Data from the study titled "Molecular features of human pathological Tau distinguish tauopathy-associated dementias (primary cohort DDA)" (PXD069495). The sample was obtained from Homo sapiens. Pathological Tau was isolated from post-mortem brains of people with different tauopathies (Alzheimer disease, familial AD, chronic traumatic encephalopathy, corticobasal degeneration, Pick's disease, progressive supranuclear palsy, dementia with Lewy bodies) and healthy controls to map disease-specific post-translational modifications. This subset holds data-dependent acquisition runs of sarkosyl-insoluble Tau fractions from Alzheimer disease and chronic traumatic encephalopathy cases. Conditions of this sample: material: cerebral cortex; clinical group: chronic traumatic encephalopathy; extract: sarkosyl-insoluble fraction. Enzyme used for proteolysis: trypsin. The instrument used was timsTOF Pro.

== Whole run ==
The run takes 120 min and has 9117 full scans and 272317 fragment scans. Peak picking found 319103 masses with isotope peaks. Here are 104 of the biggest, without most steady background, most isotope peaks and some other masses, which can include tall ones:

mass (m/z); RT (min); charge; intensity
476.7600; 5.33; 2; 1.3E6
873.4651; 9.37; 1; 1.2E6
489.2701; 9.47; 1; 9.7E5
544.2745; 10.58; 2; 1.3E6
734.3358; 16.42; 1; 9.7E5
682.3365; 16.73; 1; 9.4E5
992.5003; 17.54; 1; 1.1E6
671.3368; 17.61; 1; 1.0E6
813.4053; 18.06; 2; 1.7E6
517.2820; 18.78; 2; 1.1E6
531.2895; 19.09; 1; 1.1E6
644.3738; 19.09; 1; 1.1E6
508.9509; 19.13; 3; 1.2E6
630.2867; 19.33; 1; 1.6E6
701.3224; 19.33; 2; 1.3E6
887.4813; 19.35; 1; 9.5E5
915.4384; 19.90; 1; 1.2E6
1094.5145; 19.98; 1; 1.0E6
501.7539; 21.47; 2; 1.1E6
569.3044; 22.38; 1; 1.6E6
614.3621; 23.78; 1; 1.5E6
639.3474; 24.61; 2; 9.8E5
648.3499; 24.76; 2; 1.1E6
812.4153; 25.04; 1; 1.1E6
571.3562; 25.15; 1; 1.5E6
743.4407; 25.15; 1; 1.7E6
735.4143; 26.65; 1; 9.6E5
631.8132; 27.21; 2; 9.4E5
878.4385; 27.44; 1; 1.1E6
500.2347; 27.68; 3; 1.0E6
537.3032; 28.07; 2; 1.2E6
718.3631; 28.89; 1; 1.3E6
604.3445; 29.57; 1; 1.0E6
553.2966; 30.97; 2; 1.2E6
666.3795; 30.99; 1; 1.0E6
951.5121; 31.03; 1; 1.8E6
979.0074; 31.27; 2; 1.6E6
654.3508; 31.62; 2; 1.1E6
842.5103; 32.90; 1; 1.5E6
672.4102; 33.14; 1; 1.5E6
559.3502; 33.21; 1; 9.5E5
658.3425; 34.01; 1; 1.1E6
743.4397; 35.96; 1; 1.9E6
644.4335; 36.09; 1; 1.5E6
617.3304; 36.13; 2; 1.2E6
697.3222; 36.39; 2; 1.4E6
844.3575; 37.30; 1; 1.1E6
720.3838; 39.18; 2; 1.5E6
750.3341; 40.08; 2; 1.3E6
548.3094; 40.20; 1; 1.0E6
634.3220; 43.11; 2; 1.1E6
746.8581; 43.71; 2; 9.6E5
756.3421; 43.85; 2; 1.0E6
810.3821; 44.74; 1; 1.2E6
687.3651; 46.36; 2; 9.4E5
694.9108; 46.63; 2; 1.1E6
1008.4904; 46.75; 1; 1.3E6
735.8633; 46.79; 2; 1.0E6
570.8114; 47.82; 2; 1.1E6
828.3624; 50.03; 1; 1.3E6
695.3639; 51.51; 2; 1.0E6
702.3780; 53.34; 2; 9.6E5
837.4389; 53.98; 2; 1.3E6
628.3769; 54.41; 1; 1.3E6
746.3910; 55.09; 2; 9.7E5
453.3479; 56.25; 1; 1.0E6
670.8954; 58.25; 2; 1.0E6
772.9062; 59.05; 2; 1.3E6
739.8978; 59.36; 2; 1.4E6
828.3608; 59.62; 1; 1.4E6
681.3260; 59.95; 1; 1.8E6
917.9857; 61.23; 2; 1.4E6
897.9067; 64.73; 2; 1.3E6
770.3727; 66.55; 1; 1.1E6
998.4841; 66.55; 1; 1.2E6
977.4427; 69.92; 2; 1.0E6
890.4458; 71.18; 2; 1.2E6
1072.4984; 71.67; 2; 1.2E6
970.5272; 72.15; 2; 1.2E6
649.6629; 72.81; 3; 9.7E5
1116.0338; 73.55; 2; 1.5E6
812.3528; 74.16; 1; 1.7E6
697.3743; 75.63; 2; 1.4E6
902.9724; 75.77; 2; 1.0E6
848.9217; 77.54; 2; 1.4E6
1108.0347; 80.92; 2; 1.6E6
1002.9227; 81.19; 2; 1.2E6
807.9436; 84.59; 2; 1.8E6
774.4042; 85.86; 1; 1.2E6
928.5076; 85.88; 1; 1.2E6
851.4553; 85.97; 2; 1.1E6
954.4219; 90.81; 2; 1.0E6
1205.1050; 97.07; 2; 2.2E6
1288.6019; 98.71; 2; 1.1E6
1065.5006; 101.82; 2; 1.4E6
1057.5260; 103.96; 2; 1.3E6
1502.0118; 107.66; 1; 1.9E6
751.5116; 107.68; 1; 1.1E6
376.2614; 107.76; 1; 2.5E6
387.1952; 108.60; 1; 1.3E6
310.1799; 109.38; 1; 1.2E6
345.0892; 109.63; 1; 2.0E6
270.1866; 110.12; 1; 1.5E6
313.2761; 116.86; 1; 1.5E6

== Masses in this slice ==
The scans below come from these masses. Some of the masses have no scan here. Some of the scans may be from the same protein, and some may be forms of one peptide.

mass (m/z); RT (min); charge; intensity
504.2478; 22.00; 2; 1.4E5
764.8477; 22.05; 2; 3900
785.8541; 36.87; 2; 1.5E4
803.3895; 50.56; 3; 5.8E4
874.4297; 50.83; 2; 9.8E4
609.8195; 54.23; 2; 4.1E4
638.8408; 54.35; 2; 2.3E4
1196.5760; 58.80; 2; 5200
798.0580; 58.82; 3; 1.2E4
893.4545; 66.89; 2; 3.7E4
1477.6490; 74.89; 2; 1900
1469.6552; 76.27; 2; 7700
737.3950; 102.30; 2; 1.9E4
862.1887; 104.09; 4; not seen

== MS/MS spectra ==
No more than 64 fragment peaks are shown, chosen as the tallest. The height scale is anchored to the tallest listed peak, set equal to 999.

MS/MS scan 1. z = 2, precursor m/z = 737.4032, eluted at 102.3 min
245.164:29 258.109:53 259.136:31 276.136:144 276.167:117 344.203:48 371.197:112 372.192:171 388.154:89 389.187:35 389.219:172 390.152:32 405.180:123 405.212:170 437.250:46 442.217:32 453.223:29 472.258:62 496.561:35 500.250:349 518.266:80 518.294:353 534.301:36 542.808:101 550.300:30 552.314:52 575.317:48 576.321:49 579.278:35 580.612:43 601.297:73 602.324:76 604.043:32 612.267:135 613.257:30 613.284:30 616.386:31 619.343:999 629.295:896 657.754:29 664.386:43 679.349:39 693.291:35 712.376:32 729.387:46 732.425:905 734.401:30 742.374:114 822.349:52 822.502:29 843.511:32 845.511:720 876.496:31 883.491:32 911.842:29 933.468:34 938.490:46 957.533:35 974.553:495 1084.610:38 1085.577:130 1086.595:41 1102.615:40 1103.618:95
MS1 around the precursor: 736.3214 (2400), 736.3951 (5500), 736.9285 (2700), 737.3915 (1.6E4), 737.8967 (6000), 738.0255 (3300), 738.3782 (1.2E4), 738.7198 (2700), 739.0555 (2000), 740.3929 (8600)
Assignment: (-18.01)-ELFQELLTLETR
Chance of being right: 75%
Alternative assignments: other, 25%
Marked peaks: 258.11 = internal QE; 276.14 = internal FQ; 276.17 = y2; 372.19 = b3; 389.22 = internal LFQ; 405.18 = internal FQE; 405.21 = y3; 472.26 = a4; 500.25 = b4; 518.27 = internal LFQE; 518.29 = y4; 542.81 = y9-H2O^2; 601.30 = a5; 612.27 = b5-NH3; 619.34 = y5; 629.30 = b5; 732.43 = y6; 742.37 = b6; 845.51 = y7; 957.53 = y8-NH3; 974.55 = y8; 1084.61 = y9-H2O; 1085.58 = y9-NH3; 1102.62 = y9

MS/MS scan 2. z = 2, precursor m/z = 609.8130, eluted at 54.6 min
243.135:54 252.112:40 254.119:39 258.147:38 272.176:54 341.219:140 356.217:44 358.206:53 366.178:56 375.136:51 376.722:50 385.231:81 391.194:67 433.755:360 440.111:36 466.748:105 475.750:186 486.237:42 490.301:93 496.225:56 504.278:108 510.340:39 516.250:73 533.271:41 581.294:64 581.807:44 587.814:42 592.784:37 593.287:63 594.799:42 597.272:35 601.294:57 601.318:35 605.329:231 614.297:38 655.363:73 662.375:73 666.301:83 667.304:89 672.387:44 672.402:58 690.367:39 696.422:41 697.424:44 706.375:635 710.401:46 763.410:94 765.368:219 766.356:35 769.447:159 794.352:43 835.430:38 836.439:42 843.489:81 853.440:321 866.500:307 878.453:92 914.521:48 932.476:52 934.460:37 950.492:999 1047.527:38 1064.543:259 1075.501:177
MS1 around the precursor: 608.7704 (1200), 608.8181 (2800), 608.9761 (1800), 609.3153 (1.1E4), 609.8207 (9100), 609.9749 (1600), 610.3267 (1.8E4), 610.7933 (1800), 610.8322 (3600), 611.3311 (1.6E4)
Assignment: GPNPFTTLTDR
Chance of being right: 99%
Marked peaks: 366.18 = b4; 391.19 = y3; 466.75 = y8-H2O^2; 475.75 = y8^2; 496.23 = b5-NH3; 504.28 = y4; 581.29 = y10^2; 597.27 = b6-NH3; 601.29 = precursor-NH3^2; 605.33 = y5; 614.30 = b6; 706.38 = y6; 835.43 = y7-H2O; 853.44 = y7; 932.48 = y8-H2O; 950.49 = y8; 1047.53 = y9-NH3; 1064.54 = y9

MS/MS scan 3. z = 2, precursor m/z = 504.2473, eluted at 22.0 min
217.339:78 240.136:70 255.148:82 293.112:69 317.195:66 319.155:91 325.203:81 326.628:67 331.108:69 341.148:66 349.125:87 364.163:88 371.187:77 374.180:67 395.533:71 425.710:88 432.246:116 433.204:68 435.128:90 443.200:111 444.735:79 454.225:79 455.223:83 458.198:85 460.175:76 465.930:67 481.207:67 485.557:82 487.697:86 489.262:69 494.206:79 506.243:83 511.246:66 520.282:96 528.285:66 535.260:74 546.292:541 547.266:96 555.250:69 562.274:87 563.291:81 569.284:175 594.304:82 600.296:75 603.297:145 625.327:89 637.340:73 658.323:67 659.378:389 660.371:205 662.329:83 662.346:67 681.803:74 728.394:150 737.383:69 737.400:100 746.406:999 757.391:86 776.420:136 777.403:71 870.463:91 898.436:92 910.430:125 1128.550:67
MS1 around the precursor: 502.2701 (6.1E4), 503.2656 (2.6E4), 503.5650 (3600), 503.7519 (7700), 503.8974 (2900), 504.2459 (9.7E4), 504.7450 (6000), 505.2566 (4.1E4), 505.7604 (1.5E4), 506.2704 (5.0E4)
Assignment: NM(+15.99)SLNIDGK
Chance of being right: 99%
Marked peaks: 319.16 = y3; 331.11 = b3-H2O; 432.25 = y4; 528.29 = y5-H2O; 546.29 = y5; 659.38 = y6; 728.39 = y7-H2O; 746.41 = y7

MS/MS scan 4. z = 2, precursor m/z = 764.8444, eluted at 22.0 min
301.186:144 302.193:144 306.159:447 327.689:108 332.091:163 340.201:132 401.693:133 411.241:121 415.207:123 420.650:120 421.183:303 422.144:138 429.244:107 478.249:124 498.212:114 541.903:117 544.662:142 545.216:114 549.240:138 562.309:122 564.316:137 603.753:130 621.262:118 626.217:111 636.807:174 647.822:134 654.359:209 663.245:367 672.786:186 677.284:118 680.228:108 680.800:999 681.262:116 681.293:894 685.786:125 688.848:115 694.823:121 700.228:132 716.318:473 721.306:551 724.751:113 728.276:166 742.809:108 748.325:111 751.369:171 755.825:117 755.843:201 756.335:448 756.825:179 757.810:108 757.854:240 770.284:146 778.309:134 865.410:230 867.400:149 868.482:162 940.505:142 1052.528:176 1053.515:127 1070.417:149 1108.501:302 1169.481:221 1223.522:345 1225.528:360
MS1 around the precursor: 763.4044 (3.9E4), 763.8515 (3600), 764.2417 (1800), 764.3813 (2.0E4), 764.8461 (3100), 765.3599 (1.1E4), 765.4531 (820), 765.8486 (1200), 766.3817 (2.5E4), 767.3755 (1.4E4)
Assignment: PAHDQNDYEVGQR
Chance of being right: 99%
Marked peaks: 306.16 = b3; 421.18 = b4; 549.24 = b5; 603.75 = y10-NH3^2; 680.80 = y11^2; 716.32 = y12^2; 751.37 = y6; 755.84 = precursor-H2O^2; 756.34 = precursor-NH3^2; 778.31 = b7; 1070.42 = b9; 1108.50 = y9; 1169.48 = b10; 1223.52 = y10

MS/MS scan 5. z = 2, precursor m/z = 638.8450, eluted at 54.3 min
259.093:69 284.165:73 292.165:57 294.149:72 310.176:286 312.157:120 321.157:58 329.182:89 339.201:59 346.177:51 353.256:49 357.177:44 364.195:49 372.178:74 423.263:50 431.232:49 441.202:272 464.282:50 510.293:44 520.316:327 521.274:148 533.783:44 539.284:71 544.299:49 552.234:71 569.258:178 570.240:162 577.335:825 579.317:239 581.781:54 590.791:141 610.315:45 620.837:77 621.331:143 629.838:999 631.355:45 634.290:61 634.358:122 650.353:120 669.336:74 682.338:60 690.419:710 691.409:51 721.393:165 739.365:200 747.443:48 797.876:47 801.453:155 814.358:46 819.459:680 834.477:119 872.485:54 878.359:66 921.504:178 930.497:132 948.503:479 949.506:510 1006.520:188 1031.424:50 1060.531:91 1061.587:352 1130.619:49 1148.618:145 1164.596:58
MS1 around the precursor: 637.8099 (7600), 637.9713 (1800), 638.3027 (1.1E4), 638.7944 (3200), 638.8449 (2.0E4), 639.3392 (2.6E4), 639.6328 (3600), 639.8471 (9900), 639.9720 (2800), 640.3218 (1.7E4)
Assignment: QSLEELGPIYK
Chance of being right: 99%
Marked peaks: 259.09 = internal EE; 292.17 = y2-H2O; 310.18 = y2; 312.16 = b3-NH3; 329.18 = b3; 372.18 = internal LEE; 423.26 = y3; 431.23 = internal GPIY; 441.20 = b4-NH3; 520.32 = y4; 569.26 = b5-H2O; 570.24 = b5-NH3; 577.34 = y5; 629.84 = precursor-H2O^2; 682.34 = b6-H2O; 690.42 = y6; 739.37 = b7-H2O; 801.45 = y7-H2O; 819.46 = y7; 930.50 = y8-H2O; 948.50 = y8; 949.51 = b9-H2O; 1061.59 = y9; 1130.62 = y10-H2O; 1148.62 = y10

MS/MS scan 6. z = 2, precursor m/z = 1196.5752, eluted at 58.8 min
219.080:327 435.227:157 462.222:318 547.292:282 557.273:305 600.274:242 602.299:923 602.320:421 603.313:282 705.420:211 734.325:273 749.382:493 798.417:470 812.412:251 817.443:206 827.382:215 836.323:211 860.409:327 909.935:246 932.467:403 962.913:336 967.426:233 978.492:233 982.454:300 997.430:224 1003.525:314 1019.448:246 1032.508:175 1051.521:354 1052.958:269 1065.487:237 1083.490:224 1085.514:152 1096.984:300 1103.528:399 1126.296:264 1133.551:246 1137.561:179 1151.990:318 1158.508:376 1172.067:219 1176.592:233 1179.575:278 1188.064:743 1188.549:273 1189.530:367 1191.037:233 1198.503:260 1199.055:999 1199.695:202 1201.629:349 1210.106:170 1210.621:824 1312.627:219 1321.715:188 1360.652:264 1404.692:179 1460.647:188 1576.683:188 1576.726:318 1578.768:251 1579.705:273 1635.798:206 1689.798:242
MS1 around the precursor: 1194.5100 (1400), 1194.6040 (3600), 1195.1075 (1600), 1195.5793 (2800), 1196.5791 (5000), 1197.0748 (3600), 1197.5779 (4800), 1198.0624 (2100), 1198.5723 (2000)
Assignment: SVC(+71.04)TLQITDTTGSHQFPAMQR
Chance of being right: 90%
Marked peaks: 557.27 = b5-H2O; 749.38 = y6; 798.42 = b7-H2O; 860.41 = y7-NH3; 1032.51 = b9; 1103.53 = y19^2; 1133.55 = b10; 1188.06 = precursor-NH3^2; 1360.65 = y12; 1576.73 = y14; 1689.80 = y15

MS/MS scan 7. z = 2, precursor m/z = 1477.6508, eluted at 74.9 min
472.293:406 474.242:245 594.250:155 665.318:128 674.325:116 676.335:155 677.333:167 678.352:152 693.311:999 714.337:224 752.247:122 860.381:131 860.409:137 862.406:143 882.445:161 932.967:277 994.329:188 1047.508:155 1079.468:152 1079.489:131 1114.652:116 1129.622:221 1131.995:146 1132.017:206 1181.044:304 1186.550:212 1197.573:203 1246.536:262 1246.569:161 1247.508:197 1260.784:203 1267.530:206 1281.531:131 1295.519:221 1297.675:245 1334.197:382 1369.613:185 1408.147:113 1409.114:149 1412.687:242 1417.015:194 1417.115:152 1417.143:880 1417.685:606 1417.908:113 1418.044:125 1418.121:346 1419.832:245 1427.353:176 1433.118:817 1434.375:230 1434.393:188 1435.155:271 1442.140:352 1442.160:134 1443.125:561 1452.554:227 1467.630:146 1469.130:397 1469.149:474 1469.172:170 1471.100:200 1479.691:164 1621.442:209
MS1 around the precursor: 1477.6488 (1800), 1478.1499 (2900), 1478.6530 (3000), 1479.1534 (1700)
Assignment: not identified

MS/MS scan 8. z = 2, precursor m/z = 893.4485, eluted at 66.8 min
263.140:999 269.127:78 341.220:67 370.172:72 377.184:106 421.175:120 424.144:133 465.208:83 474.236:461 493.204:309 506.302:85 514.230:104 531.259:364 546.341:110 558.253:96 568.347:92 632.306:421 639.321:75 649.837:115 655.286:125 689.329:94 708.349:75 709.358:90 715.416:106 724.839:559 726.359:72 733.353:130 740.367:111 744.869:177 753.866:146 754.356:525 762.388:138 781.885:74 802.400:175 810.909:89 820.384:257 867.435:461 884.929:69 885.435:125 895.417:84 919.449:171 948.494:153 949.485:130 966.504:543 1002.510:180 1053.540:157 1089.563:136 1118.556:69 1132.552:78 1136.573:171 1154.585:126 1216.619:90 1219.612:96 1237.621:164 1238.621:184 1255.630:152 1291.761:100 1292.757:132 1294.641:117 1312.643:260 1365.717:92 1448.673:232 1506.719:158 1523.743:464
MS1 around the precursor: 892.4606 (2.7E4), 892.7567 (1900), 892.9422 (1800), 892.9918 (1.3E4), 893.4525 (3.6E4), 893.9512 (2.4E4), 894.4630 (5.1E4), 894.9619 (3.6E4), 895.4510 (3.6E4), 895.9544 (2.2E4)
Assignment: EYQPHVIVSTTGPNPF
Chance of being right: 99%
Marked peaks: 263.14 = y2; 269.13 = internal GPN; 370.17 = internal TGPN; 377.18 = y3; 421.18 = b3; 474.24 = y4; 514.23 = y5-NH3; 531.26 = y5; 546.34 = internal PHVIV; 632.31 = y6; 655.29 = b5; 726.36 = a6; 733.35 = y7; 753.87 = b14-NH3^2; 754.36 = b6; 762.39 = b14^2; 802.40 = b15-NH3^2; 810.91 = b15^2; 820.38 = y8; 867.44 = b7; 884.93 = precursor-NH3^2; 885.44 = precursor-NH3^2 isotope; 919.45 = y9; 948.49 = b8-H2O; 949.49 = b8-NH3; 966.50 = b8; 1053.54 = b9; 1136.57 = b10-H2O; 1154.59 = b10; 1237.62 = b11-H2O; 1238.62 = b11-NH3; 1255.63 = b11; 1294.64 = b12-H2O; 1312.64 = b12; 1365.72 = y13; 1506.72 = b14-NH3; 1523.74 = b14

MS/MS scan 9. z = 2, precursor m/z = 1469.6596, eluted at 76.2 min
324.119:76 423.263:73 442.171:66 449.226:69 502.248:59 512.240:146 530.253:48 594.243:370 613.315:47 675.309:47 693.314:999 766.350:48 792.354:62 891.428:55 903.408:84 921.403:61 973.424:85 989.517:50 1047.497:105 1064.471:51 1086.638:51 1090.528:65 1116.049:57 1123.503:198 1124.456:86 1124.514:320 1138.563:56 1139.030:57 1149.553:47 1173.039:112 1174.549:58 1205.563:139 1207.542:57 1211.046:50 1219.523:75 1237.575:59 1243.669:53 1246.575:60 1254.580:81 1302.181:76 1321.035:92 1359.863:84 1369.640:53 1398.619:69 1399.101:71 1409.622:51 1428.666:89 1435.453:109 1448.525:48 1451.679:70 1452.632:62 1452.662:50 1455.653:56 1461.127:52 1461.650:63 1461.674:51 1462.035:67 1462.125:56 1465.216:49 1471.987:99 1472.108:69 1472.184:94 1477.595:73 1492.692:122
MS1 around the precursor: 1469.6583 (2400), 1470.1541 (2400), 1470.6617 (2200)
Assignment: YSDVEVPASVTGYSFASDGDSGTC(+71.04)SPLR
Chance of being right: 90%
Marked peaks: 594.24 = b5; 675.31 = b6-H2O; 693.31 = b6; 891.43 = y8; 1047.50 = b10; 1123.50 = y22^2; 1173.04 = y23^2; 1205.56 = b12; 1237.58 = y24^2; 1455.65 = b14; 1461.13 = precursor-NH3^2

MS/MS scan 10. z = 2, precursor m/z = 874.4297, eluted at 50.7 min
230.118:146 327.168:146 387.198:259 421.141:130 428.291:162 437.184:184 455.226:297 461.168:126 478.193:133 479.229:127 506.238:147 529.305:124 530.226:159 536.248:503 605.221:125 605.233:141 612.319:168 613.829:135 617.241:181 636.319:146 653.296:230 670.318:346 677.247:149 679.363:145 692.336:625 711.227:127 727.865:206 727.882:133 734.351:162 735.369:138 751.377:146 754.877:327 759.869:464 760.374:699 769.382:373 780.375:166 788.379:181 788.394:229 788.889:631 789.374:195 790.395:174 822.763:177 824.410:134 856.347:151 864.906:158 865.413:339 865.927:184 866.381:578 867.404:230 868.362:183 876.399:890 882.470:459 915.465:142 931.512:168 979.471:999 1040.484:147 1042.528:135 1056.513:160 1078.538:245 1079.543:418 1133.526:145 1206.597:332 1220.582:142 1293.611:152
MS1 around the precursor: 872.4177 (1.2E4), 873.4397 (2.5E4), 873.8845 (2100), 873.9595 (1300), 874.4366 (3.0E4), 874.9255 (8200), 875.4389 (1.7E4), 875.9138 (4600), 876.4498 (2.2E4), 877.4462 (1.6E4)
Assignment: TAGPQSQVLC(+71.04)GVVM(+15.99)DR
Chance of being right: 99%
Marked peaks: 327.17 = b4; 437.18 = y3; 455.23 = b5; 536.25 = y4; 653.30 = b7-NH3; 670.32 = b7; 692.34 = y6; 751.38 = b8-H2O; 759.87 = y13^2; 760.37 = y13^2 isotope; 769.38 = b8; 788.38 = y14^2; 865.41 = precursor-H2O^2; 865.93 = precursor-NH3^2; 866.38 = y7; 882.47 = b9; 979.47 = y8; 1056.51 = b10; 1078.54 = y9; 1206.60 = y10; 1293.61 = y11

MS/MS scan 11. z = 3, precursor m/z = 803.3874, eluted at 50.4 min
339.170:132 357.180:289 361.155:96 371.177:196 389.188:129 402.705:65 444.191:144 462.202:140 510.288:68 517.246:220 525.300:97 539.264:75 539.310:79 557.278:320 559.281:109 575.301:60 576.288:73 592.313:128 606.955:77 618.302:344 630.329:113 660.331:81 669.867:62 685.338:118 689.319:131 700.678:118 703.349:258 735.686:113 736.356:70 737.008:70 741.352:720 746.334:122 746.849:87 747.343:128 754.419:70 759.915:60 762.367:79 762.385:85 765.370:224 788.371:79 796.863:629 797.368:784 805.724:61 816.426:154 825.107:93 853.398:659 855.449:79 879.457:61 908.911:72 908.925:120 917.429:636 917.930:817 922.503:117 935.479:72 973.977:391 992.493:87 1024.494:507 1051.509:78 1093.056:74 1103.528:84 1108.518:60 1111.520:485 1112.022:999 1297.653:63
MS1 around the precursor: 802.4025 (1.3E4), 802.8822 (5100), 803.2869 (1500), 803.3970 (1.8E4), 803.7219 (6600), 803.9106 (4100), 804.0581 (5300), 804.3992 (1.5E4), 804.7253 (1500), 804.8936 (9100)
Assignment: SVC(+71.04)TLQITDTTGSHQFPAM(+15.99)QR
Chance of being right: 90%
Marked peaks: 361.16 = b3; 444.19 = b4-H2O; 462.20 = b4; 517.25 = internal C(+71.04)TLQ; 557.28 = b5-H2O; 618.30 = y5; 685.34 = b6-H2O; 703.35 = b6; 741.35 = y19^3; 746.33 = y13^2; 765.37 = y6; 796.86 = y14^2; 797.37 = y14^2 isotope; 816.43 = b7; 853.40 = y15^2; 908.91 = y16-NH3^2; 917.43 = y16^2; 917.93 = y16^2 isotope; 973.98 = y17^2; 992.49 = y18-CH4SO^2; 1024.49 = y18^2; 1108.52 = b20-H2O^2; 1111.52 = y19^2; 1112.02 = y19^2 isotope

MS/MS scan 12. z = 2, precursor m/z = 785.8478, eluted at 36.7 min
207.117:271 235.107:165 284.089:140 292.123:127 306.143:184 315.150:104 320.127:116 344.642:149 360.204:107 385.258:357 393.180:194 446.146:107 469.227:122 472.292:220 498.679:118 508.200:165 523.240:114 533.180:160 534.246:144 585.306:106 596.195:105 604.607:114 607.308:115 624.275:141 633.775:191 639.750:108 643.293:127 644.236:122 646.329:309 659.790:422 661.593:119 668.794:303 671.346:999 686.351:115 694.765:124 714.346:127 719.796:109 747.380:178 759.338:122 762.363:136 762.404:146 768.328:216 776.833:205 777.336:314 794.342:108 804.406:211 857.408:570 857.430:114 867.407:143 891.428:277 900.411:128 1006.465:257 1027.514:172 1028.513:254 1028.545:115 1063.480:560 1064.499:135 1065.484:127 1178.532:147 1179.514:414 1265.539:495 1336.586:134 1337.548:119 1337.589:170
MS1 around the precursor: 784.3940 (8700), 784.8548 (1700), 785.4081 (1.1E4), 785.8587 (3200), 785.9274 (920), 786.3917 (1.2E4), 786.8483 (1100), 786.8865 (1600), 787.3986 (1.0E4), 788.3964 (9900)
Assignment: SFASDGDSGTC(+71.04)SPLR
Chance of being right: 99%
Marked peaks: 207.12 = a2; 235.11 = b2; 306.14 = b3; 385.26 = y3; 393.18 = b4; 472.29 = y4; 508.20 = b5; 523.24 = y10-H2O^2; 624.28 = y12-H2O^2; 646.33 = y5; 659.79 = y13-H2O^2; 668.79 = y13^2; 747.38 = y6; 776.83 = precursor-H2O^2; 777.34 = precursor-NH3^2; 804.41 = y7; 891.43 = y8; 1006.47 = y9; 1063.48 = y10; 1178.53 = y11; 1265.54 = y12; 1336.59 = y13; 1337.59 = y13 isotope

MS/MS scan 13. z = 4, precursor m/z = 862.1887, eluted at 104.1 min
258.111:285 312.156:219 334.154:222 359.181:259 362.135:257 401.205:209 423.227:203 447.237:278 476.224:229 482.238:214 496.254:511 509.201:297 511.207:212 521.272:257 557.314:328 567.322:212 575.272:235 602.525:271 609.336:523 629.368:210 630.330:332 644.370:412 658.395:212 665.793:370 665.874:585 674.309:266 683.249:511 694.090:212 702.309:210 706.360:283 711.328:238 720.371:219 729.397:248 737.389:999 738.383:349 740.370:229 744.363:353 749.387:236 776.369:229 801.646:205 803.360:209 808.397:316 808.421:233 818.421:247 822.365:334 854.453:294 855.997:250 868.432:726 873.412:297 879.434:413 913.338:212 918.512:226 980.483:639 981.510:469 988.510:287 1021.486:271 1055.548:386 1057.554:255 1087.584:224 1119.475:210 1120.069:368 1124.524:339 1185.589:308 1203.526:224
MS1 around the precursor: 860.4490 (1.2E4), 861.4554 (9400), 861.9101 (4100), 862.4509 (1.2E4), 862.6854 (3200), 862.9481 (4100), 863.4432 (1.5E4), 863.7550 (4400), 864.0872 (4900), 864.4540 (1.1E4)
Assignment: NHGLVSVGESVEEAFYYIHNLVVAC(+71.04)EIQVR
Chance of being right: 60%
Alternative assignments: other, 40%
Marked peaks: 401.21 = y6-NH3^2; 482.24 = b10-NH3^2; 521.27 = b5; 644.37 = y5; 711.33 = b19^3; 818.42 = y6; 980.48 = b10; 988.51 = y8; 1087.58 = y9

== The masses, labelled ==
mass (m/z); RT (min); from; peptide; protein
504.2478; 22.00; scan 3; NM(+15.99)SLNIDGK; DIRAS1
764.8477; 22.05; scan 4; PAHDQNDYEVGQR; VARS1
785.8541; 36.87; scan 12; SFASDGDSGTC(+71.04)SPLR; ADD1
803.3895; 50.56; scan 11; SVC(+71.04)TLQITDTTGSHQFPAM(+15.99)QR; DIRAS1
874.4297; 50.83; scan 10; TAGPQSQVLC(+71.04)GVVM(+15.99)DR; ADD1
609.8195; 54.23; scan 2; GPNPFTTLTDR; ADD1
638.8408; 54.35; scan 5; QSLEELGPIYK; DIRAS1
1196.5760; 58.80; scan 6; SVC(+71.04)TLQITDTTGSHQFPAMQR; DIRAS1
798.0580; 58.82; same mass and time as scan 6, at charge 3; SVC(+71.04)TLQITDTTGSHQFPAMQR; DIRAS1
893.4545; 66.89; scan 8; EYQPHVIVSTTGPNPF; ADD1
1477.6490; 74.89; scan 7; unknown; -
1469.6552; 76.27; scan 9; YSDVEVPASVTGYSFASDGDSGTC(+71.04)SPLR; ADD1
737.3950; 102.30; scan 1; (-18.01)-ELFQELLTLETR (uncertain); DIRAS1, if the peptide is right
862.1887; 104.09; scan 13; NHGLVSVGESVEEAFYYIHNLVVAC(+71.04)EIQVR (uncertain); ADD1, if the peptide is right

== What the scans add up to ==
- Scans 2, 8, 9, 10 and 12: 5 peptides of Alpha-adducin (ADD1, P35611). These scans cover residues 407-434, 516-531 and 549-570 of its 737 residues. Scan 13 may belong here too.
- Scans 3, 5, 6 and 11: 3 peptides of GTP-binding protein Di-Ras1 (DIRAS1, O95057). These scans cover residues 53-73, 92-102 and 172-180 of its 198 residues. Scan 1 may belong here too.